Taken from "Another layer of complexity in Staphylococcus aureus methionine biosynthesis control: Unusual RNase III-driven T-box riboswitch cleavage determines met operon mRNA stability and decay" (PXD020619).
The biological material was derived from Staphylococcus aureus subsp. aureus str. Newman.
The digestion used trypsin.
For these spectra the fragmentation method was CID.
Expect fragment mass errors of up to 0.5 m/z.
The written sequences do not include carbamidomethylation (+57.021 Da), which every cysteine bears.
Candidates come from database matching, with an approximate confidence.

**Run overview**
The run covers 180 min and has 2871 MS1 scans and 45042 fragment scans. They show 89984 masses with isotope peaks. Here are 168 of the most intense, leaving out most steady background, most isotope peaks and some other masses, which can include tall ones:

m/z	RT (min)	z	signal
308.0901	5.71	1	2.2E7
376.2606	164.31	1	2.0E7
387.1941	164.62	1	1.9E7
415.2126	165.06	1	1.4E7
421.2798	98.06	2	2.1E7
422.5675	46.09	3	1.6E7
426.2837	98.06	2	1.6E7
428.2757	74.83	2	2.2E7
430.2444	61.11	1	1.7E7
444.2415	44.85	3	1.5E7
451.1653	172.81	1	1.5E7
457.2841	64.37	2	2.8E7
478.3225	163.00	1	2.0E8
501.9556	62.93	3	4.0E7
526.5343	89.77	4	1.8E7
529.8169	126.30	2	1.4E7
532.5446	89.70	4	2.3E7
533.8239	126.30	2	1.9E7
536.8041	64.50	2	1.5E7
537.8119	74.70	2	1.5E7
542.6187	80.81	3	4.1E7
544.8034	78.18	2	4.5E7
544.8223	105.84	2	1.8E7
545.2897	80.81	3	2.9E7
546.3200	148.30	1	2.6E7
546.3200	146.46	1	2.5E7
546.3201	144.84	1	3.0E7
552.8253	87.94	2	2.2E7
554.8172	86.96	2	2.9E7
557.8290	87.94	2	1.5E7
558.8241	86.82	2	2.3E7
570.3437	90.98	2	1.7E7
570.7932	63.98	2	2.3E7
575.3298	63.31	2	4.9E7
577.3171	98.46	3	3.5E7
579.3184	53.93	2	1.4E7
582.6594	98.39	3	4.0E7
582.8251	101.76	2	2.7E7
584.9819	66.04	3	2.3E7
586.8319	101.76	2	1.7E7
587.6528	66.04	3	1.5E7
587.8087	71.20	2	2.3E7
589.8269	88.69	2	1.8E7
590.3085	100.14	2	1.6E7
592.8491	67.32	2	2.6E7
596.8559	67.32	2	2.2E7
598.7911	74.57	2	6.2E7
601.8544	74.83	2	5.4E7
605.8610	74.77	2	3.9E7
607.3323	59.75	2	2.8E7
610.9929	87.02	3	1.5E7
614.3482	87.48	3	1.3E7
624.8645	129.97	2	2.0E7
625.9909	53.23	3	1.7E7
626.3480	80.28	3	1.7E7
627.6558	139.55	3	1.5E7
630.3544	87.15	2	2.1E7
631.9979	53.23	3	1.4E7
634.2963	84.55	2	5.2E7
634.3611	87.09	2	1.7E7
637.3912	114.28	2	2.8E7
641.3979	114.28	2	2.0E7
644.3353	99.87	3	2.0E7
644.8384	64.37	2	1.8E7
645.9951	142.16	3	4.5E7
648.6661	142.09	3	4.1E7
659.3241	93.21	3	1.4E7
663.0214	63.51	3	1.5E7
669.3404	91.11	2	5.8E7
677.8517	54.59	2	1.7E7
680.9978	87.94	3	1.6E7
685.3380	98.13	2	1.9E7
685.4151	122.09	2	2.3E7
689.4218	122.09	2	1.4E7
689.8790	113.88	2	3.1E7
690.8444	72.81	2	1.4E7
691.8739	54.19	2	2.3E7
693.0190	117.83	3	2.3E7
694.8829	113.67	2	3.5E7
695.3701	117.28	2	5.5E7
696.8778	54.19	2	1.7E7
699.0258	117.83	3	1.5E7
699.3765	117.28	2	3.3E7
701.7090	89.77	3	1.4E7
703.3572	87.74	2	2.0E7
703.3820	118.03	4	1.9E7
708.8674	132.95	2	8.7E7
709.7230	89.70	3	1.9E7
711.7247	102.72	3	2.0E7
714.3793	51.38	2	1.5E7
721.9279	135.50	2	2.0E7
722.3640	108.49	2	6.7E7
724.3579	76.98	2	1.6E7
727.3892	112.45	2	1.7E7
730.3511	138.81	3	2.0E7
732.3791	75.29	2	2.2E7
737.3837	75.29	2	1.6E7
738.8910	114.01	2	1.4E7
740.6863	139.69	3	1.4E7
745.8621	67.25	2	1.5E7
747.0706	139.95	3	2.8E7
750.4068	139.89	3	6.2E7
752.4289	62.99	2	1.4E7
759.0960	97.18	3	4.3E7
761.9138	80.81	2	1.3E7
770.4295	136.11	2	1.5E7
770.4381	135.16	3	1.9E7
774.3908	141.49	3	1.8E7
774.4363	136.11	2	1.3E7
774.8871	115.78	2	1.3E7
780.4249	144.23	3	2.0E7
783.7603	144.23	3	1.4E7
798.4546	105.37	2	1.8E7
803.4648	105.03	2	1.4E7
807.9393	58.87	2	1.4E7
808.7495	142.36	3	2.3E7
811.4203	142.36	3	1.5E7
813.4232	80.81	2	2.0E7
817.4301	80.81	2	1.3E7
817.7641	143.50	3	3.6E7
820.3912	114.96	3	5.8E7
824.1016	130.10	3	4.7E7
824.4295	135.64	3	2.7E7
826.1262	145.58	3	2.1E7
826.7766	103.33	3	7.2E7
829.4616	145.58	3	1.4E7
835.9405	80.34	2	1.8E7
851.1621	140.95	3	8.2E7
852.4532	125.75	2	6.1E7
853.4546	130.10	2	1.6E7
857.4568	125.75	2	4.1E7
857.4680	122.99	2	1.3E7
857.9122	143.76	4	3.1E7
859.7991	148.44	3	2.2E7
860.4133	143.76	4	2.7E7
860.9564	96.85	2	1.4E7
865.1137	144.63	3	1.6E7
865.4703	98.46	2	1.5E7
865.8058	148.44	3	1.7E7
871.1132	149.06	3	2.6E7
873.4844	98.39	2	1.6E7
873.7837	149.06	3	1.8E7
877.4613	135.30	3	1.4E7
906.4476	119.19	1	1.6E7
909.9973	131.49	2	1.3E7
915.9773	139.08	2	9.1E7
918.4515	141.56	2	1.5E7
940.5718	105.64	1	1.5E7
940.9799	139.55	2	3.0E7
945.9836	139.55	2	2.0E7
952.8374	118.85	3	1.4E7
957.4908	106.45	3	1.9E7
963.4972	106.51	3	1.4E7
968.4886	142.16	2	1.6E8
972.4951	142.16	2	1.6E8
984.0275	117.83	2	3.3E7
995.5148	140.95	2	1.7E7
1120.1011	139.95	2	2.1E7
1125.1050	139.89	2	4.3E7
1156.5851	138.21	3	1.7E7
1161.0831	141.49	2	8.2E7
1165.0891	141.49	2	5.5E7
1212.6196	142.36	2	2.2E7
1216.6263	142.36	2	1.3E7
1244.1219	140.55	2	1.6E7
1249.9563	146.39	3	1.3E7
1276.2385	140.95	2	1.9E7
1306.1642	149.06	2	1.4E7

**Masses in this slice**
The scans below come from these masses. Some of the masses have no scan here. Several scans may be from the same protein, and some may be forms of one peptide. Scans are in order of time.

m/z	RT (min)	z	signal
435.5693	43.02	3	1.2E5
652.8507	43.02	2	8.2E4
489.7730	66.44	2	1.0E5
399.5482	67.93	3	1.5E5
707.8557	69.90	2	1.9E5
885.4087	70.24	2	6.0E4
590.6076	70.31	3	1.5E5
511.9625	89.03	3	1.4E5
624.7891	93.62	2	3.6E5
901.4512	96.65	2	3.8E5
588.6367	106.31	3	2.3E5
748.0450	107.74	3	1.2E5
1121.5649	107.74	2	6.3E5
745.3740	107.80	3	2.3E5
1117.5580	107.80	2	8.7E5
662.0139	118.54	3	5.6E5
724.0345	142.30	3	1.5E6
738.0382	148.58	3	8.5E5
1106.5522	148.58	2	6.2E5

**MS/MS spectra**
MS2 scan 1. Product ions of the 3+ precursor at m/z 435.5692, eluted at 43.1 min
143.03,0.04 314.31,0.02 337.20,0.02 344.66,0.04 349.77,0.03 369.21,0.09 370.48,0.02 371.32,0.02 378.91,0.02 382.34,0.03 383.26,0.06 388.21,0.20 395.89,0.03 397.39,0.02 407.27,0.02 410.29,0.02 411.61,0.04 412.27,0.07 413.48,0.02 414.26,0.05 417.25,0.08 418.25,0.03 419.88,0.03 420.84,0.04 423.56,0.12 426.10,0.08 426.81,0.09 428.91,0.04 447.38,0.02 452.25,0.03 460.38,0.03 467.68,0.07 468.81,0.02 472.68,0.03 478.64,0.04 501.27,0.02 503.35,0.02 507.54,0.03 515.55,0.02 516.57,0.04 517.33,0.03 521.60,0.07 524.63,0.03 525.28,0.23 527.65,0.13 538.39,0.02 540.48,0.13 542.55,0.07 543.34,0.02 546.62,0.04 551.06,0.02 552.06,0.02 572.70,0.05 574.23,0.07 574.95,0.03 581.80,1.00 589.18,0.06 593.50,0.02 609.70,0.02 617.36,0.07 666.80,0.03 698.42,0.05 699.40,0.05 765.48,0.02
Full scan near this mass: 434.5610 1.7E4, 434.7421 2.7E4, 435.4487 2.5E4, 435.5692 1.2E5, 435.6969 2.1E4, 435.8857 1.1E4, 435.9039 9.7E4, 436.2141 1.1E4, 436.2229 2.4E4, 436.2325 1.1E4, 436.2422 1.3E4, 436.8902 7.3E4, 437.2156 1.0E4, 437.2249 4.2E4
Likeliest peptide: AAIDTHGVGAGAVR[+10.0083]
How sure: 0.99
Close rivals: none
Source protein: Putative pyridoxal phosphate-dependent acyltransferase (SAV0550, P60121)
Peaks accounted for:
ion	m/z
y6	540.48
y9++	417.25
y11++	525.28
y12++	581.80
y12+++	388.21
b2	143.03
b4	371.32
b8	765.48

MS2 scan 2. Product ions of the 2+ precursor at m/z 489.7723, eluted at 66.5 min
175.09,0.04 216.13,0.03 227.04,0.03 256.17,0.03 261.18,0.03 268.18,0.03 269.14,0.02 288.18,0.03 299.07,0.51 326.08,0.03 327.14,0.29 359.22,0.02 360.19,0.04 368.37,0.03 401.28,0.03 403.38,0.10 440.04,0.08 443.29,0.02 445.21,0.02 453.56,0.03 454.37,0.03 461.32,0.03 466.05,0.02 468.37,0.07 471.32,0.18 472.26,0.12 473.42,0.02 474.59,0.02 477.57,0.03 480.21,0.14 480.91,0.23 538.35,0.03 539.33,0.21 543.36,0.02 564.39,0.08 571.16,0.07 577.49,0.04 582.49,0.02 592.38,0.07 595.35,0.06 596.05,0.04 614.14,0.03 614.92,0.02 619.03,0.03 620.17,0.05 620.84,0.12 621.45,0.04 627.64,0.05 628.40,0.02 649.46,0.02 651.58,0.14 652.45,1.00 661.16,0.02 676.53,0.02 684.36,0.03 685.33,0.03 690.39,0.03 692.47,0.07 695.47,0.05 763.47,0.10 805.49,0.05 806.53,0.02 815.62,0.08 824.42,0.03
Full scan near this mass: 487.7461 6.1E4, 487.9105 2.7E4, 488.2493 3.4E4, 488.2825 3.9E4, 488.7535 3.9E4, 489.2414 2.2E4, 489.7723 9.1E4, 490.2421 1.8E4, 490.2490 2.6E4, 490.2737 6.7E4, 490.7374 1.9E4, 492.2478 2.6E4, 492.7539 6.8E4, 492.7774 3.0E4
Likeliest peptide: YYLAEAIK[+8.0142]
How sure: 0.50
Close rivals: YYIAEAIK[+8.0142], 0.50
I/L variants: identical fragment masses.
Source protein: Uncharacterized protein (NWMN_2348, A0A0H3KAA6)
Peaks accounted for (top candidate):
ion	m/z
y2	268.18
y4	468.37
y5	539.33
y6	652.45
b2	327.14
b3	440.04
b7	824.42
a2	299.07
p-H2O++	480.91

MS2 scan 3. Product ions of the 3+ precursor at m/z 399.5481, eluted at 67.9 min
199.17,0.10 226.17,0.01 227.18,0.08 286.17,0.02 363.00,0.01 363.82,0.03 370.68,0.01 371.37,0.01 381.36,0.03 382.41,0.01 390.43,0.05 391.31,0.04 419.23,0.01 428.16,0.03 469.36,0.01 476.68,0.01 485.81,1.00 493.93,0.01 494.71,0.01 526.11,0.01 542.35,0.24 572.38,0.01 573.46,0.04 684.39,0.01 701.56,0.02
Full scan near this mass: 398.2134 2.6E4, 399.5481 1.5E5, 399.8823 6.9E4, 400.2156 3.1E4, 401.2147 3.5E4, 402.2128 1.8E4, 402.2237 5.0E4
Likeliest peptide: IIDESGLHFR[+10.0083]
How sure: 0.50
Close rivals: LIDESGLHFR[+10.0083], 0.50
I/L variants: identical fragment masses.
Source protein: Uncharacterized protein (NWMN_1200, A0A0H3K8B5)
Peaks accounted for (top candidate):
ion	m/z
y6++	363.82
y7++	428.16
y8++	485.81
y9++	542.35
b2	227.18
a2	199.17

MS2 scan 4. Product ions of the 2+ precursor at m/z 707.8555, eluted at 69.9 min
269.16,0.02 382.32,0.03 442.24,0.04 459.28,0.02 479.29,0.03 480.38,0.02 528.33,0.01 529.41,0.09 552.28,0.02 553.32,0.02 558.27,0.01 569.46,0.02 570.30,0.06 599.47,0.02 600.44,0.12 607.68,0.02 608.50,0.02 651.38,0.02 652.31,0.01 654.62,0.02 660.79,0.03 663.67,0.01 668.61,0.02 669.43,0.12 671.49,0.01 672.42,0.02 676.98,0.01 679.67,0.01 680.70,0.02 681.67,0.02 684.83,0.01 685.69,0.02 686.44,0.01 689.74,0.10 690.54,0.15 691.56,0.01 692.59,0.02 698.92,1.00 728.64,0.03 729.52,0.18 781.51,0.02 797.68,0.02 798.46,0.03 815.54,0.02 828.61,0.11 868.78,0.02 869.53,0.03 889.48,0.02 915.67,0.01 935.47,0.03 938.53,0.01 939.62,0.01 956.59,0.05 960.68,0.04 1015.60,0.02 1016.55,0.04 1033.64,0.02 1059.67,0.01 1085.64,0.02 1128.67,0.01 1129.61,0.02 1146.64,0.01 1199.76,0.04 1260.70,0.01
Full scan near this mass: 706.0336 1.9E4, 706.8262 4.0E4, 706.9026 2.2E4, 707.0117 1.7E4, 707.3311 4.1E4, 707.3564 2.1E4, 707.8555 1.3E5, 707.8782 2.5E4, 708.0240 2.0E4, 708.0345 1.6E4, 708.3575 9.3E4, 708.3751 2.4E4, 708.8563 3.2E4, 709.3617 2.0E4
Likeliest peptide: QSNEQVEAFLNK[+8.0142]
How sure: 0.99
Close rivals: none
Source protein: Uncharacterized protein (NWMN_2348, A0A0H3KAA6)
Peaks accounted for:
ion	m/z
y3	382.32
y4	529.41
y5	600.44
y6	729.52
y7	828.61
y8	956.59
y10	1199.76
b4-NH3	442.24
b5-NH3	570.30
b6-NH3	669.43
b7-NH3	798.46
b8-NH3	869.53
b9-NH3	1016.55
b10-NH3	1129.61
p-H2O++	698.92

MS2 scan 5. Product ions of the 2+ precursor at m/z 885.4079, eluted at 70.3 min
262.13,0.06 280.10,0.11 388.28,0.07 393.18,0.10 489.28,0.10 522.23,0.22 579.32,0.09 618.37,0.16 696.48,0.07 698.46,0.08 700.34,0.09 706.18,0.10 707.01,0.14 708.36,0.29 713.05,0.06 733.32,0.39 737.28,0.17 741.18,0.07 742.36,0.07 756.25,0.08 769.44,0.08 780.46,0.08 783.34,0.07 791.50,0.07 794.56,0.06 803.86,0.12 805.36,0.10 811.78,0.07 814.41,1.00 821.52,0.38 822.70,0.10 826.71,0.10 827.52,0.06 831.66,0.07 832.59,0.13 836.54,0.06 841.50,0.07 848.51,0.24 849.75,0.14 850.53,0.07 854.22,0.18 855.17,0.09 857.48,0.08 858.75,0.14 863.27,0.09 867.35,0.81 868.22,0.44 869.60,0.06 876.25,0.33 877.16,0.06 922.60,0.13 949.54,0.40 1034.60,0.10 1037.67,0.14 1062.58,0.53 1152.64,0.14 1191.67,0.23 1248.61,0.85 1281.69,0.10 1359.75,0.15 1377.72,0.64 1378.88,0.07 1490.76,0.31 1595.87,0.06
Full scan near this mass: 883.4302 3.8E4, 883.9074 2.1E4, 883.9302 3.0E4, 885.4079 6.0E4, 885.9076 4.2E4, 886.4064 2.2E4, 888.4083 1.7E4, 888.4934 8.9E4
Likeliest peptide: AAHLEGELTDDEWQR
How sure: 0.99
Close rivals: none
Source protein: HTH cro/C1-type domain-containing protein (NWMN_0266, A0A0H3K604)
Peaks accounted for:
ion	m/z
y3	489.28
y4	618.37
y5	733.32
y6	848.51
y7	949.54
y8	1062.58
y9	1191.67
y10	1248.61
y11	1377.72
y12	1490.76
y13++	814.41
b3	280.10
b4	393.18
b5	522.23
b6	579.32
b7	708.36
b8	821.52
b9	922.60
b10	1037.67
b11	1152.64
b12	1281.69
b14	1595.87
y11-H2O	1359.75
b3-H2O	262.13
p-H2O++	876.25
b8 M+1	822.70
y11 M+1	1378.88

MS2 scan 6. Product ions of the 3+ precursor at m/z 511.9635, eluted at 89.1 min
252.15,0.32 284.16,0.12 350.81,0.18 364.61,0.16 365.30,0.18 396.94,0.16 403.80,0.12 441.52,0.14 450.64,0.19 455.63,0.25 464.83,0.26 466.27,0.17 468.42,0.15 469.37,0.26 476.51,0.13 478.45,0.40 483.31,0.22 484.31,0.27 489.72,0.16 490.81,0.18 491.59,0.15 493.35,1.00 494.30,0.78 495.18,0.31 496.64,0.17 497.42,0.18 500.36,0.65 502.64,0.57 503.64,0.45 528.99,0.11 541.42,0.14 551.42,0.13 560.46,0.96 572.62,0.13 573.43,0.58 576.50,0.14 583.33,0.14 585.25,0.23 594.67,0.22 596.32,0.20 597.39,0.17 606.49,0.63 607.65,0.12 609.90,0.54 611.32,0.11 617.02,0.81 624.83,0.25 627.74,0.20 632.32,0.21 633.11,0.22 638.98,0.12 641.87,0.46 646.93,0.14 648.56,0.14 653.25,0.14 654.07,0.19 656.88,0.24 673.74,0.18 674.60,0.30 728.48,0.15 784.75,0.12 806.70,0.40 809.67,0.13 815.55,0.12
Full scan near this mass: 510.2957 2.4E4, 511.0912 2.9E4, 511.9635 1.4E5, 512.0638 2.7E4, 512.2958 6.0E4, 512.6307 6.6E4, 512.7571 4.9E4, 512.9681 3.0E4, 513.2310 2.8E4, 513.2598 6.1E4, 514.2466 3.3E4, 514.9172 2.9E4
Likeliest peptide: MK[+8.0142]DTLMSIQIIPK[+8.0142]
How sure: 0.99
Close rivals: none
Source protein: Uncharacterized protein (NWMN_1200, A0A0H3K8B5)
Peaks accounted for:
ion	m/z
y2	252.15
y3	365.30
y4	478.45
y5	606.49
y7	806.70
y7++	403.80
y8++	469.37
b4	484.31
b6	728.48
b7	815.55
b8++	464.83
b9++	528.99
b11++	641.87
b4-H2O	466.27
y10++ or b10-H2O++	576.50
y5 M+1	607.65

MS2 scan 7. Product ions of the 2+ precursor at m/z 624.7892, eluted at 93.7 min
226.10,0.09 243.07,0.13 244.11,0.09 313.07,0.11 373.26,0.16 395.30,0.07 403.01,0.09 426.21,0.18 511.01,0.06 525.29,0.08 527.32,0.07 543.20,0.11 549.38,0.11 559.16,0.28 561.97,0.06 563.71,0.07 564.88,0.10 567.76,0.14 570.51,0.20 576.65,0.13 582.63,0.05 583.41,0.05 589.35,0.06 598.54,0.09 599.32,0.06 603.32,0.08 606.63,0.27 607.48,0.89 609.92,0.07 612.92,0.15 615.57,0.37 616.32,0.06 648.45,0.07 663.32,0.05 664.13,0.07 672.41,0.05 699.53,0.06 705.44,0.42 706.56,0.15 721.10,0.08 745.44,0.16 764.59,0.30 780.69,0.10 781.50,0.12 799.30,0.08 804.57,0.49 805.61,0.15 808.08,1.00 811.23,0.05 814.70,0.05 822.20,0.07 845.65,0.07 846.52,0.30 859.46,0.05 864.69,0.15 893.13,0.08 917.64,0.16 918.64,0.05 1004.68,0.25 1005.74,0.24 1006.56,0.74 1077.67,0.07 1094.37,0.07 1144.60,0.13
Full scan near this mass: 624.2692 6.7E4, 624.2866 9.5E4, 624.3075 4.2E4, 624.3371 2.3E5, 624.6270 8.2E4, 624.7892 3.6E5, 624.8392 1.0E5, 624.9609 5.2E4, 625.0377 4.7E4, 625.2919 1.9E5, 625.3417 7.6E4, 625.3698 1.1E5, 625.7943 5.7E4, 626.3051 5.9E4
Likeliest peptide: NQCTWWAFK[+8.0142]
How sure: 0.99
Close rivals: none
Source protein: Secretory antigen SsaA homolog (NWMN_2443, A0A0H3KAL3)
Peaks accounted for:
ion	m/z
y3	373.26
y4	559.16
y5	745.44
y6	846.52
y7	1006.56
y8++	567.76
b2	243.07
b3	403.01
b8	1094.37
b2-NH3	226.10
b5-H2O	672.41
b6-NH3	859.46
p-H2O++	615.57

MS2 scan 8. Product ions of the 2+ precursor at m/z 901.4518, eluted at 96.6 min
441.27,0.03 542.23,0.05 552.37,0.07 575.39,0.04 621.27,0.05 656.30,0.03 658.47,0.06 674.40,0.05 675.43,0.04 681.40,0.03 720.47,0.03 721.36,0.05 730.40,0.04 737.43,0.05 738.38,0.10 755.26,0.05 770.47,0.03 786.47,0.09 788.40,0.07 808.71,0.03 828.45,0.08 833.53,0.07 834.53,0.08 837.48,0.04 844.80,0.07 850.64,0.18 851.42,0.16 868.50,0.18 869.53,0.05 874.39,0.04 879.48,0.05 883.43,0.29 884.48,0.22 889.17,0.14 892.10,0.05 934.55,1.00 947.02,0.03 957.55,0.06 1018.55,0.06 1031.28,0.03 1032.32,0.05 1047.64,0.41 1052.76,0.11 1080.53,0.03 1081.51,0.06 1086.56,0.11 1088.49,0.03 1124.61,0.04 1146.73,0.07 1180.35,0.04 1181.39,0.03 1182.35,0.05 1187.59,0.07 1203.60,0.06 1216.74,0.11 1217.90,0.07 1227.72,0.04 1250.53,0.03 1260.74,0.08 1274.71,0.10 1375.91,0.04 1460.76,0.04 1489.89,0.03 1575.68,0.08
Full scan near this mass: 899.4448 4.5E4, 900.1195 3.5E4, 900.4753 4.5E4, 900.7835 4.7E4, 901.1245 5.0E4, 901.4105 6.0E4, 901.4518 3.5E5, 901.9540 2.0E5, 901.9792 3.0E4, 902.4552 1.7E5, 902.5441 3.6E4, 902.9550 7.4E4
Likeliest peptide: TPNNDNVIPYVDEAIK
How sure: 0.99
Close rivals: none
Source protein: Uncharacterized protein (NWMN_1200, A0A0H3K8B5)
Peaks accounted for:
ion	m/z
y5	575.39
y6	674.40
y7	837.48
y8	934.55
y9	1047.64
y10	1146.73
y11	1260.74
y12	1375.91
y13	1489.89
b5	542.23
b6	656.30
b7	755.26
b8	868.50
b11	1227.72
b7-H2O	737.43
b7-NH3	738.38
b8 M+1	869.53

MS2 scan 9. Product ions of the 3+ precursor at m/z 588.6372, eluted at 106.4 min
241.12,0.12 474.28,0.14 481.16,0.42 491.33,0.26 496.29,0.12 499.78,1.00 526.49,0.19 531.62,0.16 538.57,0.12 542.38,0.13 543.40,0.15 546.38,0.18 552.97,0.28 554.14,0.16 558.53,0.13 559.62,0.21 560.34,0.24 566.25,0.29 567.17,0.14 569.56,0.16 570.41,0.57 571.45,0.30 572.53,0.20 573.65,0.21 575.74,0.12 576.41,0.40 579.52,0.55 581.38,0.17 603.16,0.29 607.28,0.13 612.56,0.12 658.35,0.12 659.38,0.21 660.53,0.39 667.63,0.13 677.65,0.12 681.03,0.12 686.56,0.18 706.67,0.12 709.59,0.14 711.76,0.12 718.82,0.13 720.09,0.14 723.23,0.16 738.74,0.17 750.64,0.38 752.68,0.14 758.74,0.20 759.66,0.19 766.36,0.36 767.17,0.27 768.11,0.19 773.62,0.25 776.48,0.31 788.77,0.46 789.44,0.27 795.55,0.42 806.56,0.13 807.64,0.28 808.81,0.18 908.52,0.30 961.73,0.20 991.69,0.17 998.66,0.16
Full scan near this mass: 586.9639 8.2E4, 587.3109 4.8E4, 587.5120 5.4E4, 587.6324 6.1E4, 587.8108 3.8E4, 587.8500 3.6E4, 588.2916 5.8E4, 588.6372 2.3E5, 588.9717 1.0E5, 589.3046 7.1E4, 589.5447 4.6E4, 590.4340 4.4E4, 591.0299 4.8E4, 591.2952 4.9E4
Likeliest peptide: IVDFQYPQLNEIER
How sure: 0.99
Close rivals: none
Source protein: Peroxide-responsive repressor PerR (perR, Q9RQL3)
Peaks accounted for:
ion	m/z
y4	546.38
y5	660.53
y6	773.62
y8	998.66
y8++	499.78
y9++	581.38
y12++	776.48
b6	766.36
b8	991.69
b8++	496.29
b9++	552.97
b13++	795.55

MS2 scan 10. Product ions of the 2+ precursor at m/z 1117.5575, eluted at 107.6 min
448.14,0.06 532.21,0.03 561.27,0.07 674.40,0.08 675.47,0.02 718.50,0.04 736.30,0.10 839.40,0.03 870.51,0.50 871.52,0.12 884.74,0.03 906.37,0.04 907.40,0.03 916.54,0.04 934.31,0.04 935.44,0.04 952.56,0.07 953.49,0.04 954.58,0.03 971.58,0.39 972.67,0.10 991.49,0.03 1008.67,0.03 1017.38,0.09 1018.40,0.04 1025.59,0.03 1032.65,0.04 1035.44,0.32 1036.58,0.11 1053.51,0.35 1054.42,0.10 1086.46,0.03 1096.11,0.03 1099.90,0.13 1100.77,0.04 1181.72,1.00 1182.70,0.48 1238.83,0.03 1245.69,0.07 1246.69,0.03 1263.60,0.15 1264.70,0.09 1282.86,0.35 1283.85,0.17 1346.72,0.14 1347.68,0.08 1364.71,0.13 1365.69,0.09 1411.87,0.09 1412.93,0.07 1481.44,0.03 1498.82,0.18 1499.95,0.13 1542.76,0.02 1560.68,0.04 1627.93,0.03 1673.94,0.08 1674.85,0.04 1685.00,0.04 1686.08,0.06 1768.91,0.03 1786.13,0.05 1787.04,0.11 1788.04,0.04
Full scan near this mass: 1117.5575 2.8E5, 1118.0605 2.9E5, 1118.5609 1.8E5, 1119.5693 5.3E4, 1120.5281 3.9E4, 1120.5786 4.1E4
Likeliest peptide: LGYDTGESETPITPVIIGDEK
How sure: 0.99
Close rivals: none
Source protein: Putative pyridoxal phosphate-dependent acyltransferase (SAV0550, P60121)
Peaks accounted for:
ion	m/z
y4	448.14
y5	561.27
y6	674.40
y8	870.51
y9	971.58
y11	1181.72
y12	1282.86
y13	1411.87
y14	1498.82
y15	1627.93
y16	1685.00
y19++	1032.65
b7	736.30
b9	952.56
b10	1053.51
b12	1263.60
b13	1364.71
b15	1560.68
b16	1673.94
b17	1787.04
b5-H2O	532.21
b9-H2O	934.31
b10-H2O	1035.44
b12-H2O	1245.69
b13-H2O	1346.72
b15-H2O	1542.76
y6 M+1	675.47
y8 M+1	871.52
y9 M+1	972.67
b10-H2O M+1	1036.58
b10 M+1	1054.42
y11 M+1	1182.70
b12-H2O M+1	1246.69
b12 M+1	1264.70
y12 M+1	1283.85
b13-H2O M+1	1347.68
b13 M+1	1365.69
y13 M+1	1412.93
y14 M+1	1499.95
b16 M+1	1674.85
y16 M+1	1686.08
b17 M+1	1788.04

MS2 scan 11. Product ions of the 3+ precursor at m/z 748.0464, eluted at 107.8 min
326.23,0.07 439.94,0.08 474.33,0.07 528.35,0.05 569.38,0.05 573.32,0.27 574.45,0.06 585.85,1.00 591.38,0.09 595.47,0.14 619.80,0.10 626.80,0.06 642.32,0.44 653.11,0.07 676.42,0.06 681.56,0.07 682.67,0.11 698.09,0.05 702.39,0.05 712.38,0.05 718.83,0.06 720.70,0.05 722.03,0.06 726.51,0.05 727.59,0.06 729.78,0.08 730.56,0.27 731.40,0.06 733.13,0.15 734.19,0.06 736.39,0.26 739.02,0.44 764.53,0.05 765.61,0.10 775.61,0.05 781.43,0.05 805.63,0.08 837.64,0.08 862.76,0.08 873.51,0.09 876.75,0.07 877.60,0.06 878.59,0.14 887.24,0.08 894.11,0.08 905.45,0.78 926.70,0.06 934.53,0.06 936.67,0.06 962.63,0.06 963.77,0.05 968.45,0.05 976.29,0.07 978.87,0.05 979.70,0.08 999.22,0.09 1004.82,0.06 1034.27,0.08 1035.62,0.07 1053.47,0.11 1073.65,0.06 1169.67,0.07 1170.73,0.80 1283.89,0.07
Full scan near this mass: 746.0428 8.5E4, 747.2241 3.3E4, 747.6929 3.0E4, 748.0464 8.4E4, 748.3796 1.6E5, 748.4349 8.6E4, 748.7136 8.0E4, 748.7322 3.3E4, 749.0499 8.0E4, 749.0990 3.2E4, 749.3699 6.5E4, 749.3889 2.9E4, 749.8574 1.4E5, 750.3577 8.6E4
Against scan 10, the neutral mass is about 8.02 Da heavier. Recurring here: that scan's b7 and b10. Shifted by that mass: scan 10's y5 to 569.38, y8 to 878.59, y9 to 979.70.
Likeliest peptide: LGYDTGESETPITPVIIGDEK[+8.0142]
How sure: 0.90
Close rivals: none
Source protein: Putative pyridoxal phosphate-dependent acyltransferase (SAV0550, P60121)
Peaks accounted for:
ion	m/z
y5	569.38
y7	781.43
y8	878.59
y8++	439.94
y9	979.70
y11++	595.47
b7	736.39
b10	1053.47
b16++	837.64
b17++	894.11
y7-NH3	764.53
y9-NH3	962.63
b9-H2O	934.53
y6 or b13++	682.67

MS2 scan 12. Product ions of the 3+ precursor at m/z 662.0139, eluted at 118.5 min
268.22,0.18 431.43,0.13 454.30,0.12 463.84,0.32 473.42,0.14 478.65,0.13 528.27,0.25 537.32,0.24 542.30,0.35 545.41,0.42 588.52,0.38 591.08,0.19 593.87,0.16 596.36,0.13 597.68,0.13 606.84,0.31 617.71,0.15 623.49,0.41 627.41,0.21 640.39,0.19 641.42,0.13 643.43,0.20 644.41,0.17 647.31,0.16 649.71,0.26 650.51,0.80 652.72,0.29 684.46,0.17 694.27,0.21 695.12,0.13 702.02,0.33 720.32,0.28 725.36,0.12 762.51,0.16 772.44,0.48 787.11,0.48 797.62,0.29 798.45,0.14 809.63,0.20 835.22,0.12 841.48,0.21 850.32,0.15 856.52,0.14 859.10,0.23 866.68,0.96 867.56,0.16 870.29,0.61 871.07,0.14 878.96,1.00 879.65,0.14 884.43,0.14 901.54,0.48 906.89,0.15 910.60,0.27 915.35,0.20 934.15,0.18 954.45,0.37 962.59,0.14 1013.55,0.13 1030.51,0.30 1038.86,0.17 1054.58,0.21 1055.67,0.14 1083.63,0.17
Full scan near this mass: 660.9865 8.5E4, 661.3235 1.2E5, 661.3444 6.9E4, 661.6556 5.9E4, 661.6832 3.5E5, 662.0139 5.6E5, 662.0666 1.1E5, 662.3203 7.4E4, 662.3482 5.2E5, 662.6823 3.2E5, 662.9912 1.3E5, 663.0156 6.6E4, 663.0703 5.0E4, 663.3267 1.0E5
Likeliest peptide: VQSLHEFLEENINYLK[+8.0142]
How sure: 0.99
Close rivals: none
Source protein: Putative pyridoxal phosphate-dependent acyltransferase (SAV0550, P60121)
Peaks accounted for:
ion	m/z
y2	268.22
y3	431.43
y4	545.41
y6	772.44
y7	901.54
y8	1030.51
y14++	878.96
b6	694.27
b7	841.48
b8	954.45
b9	1083.63
b9++	542.30
b10++	606.84
b12++	720.32
b14++	859.10
b15++	915.35
y4-NH3	528.27
y5-H2O	640.39
y7-NH3	884.43

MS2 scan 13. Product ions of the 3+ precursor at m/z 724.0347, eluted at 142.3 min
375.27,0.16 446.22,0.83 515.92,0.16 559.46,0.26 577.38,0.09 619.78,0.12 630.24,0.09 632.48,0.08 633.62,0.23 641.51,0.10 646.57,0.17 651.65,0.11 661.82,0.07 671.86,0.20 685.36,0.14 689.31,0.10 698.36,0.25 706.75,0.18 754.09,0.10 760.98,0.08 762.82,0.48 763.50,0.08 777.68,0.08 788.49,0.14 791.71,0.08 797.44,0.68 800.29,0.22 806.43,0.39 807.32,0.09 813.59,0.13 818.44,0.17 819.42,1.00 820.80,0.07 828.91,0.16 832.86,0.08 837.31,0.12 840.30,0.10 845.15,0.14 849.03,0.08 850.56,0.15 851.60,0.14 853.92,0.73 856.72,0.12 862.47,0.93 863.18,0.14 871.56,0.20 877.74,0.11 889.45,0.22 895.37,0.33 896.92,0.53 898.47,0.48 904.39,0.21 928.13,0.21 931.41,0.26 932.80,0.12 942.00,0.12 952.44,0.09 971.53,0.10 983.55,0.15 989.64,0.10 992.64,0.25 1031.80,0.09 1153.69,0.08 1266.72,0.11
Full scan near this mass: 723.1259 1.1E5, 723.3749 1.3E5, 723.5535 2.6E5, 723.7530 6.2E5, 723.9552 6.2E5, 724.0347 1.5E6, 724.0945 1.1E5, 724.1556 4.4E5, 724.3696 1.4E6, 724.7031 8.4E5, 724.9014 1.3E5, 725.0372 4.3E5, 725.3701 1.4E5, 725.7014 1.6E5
Likeliest peptide: SVEIESIEHELEESIASLR
How sure: 0.99
Close rivals: none
Source protein: Peroxide-responsive repressor PerR (perR, Q9RQL3)
Peaks accounted for:
ion	m/z
y3	375.27
y4	446.22
y5	559.46
y6	646.57
y8	904.39
y12++	706.75
y15++	871.56
y16++	928.13
y17++	992.64
b10	1153.69
b10++	577.38
b11	1266.72
b13++	762.82
b14++	806.43
b15++	863.18
b16++	898.47
b17++	942.00
b14-H2O++	797.44
b15-H2O++	853.92
b18-H2O++	989.64

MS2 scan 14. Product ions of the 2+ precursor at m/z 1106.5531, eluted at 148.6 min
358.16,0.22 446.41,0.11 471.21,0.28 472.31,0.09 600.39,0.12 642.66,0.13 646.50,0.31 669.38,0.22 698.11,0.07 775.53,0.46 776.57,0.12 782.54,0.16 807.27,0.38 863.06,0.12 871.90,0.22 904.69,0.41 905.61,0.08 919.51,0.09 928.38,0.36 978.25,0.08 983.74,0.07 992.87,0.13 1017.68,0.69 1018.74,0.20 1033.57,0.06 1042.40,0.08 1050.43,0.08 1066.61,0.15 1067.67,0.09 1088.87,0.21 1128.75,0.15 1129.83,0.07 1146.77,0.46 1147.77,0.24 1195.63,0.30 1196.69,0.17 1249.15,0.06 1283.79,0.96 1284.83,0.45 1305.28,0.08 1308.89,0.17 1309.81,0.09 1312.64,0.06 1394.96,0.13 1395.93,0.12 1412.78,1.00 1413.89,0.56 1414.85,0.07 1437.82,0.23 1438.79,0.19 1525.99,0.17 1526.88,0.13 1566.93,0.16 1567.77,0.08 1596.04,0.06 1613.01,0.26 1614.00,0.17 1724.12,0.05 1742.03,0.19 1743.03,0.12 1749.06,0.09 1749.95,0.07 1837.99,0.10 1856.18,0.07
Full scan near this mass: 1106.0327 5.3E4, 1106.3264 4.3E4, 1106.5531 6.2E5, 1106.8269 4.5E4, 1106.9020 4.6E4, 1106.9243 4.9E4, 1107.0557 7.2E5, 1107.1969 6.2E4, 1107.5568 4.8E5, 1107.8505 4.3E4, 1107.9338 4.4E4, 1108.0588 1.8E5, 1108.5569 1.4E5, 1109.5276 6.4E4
Against scan 13, the neutral mass is about 42.01 Da heavier. The peaks in common include that scan's y4, y6, y8, y15++, y16++ and y17++. Shifted by that mass: scan 13's b10 to 1195.63, b11 to 1308.89.
Likeliest peptide: [+42.0106]-SVEIESIEHELEESIASLR
How sure: 0.99
Close rivals: none
Source protein: Peroxide-responsive repressor PerR (perR, Q9RQL3)
Peaks accounted for:
ion	m/z
y4	446.41
y6	646.50
y7	775.53
y8	904.69
y9	1017.68
y10	1146.77
y11	1283.79
y11++	642.66
y12	1412.78
y13	1525.99
y14	1613.01
y14++	807.27
y15	1742.03
y15++	871.90
y16++	928.38
y17++	992.87
y18++	1042.40
b3	358.16
b5	600.39
b9	1066.61
b10	1195.63
b11	1308.89
b12	1437.82
b13	1566.93
b16	1837.99
y10-H2O	1128.75
y12-H2O++	698.11
y14-NH3	1596.04
y15-H2O	1724.12
y17-H2O++	983.74
b6-H2O	669.38
b7-H2O	782.54
y7 M+1	776.57
y8 M+1	905.61
y9 M+1	1018.74
b9 M+1	1067.67
y10-H2O M+1	1129.83
y10 M+1	1147.77
b10 M+1	1196.69
y11 M+1	1284.83
b11 M+1	1309.81
y12 M+1	1413.89
b12 M+1	1438.79
y13 M+1	1526.88
b13 M+1	1567.77
y14 M+1	1614.00
y15 M+1	1743.03

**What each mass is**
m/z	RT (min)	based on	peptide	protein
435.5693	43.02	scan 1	AAIDTHGVGAGAVR[+10.0083]	SAV0550
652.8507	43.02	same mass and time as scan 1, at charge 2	AAIDTHGVGAGAVR[+10.0083]	SAV0550
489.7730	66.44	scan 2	YYLAEAIK[+8.0142] (I or L uncertain)	Uncharacterized protein (A0A0H3KAA6)
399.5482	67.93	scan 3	IIDESGLHFR[+10.0083] (I or L uncertain)	Uncharacterized protein (A0A0H3K8B5)
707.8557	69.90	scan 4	QSNEQVEAFLNK[+8.0142]	Uncharacterized protein (A0A0H3KAA6)
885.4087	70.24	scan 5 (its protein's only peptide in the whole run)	AAHLEGELTDDEWQR	HTH cro/C1-type domain-containing protein (A0A0H3K604) (rests on one peptide)
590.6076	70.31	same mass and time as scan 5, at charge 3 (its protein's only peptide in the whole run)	AAHLEGELTDDEWQR	HTH cro/C1-type domain-containing protein (A0A0H3K604) (rests on one peptide)
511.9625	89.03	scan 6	MK[+8.0142]DTLMSIQIIPK[+8.0142]	Uncharacterized protein (A0A0H3K8B5)
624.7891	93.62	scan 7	NQCTWWAFK[+8.0142]	Secretory antigen SsaA homolog (A0A0H3KAL3)
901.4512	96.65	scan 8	TPNNDNVIPYVDEAIK	Uncharacterized protein (A0A0H3K8B5)
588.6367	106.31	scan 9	IVDFQYPQLNEIER	perR
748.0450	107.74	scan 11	LGYDTGESETPITPVIIGDEK[+8.0142]	SAV0550
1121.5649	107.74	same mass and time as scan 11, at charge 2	LGYDTGESETPITPVIIGDEK[+8.0142]	SAV0550
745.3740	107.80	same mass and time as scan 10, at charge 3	LGYDTGESETPITPVIIGDEK	SAV0550
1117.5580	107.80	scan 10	LGYDTGESETPITPVIIGDEK	SAV0550
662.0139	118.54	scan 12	VQSLHEFLEENINYLK[+8.0142]	SAV0550
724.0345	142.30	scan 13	SVEIESIEHELEESIASLR	perR
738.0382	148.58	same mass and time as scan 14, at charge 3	[+42.0106]-SVEIESIEHELEESIASLR	perR
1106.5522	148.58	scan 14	[+42.0106]-SVEIESIEHELEESIASLR	perR

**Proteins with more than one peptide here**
- Scans 1, 10, 11 and 12: 3 peptides of Putative pyridoxal phosphate-dependent acyltransferase (SAV0550, P60121). These scans cover residues 2-17, 66-79 and 314-334 of its 395 residues.
- Scans 2 and 4: 2 peptides of Uncharacterized protein (NWMN_2348, A0A0H3KAA6). These scans cover residues 5-16 and 112-119 of its 199 residues.
- Scans 3, 6 and 8: 3 peptides of Uncharacterized protein (NWMN_1200, A0A0H3K8B5). These scans cover residues 1-39 of its 97 residues.
- Scans 9, 13 and 14: 2 peptides of Peroxide-responsive repressor PerR (perR, Q9RQL3). These scans cover residues 2-20 and 108-121 of its 148 residues.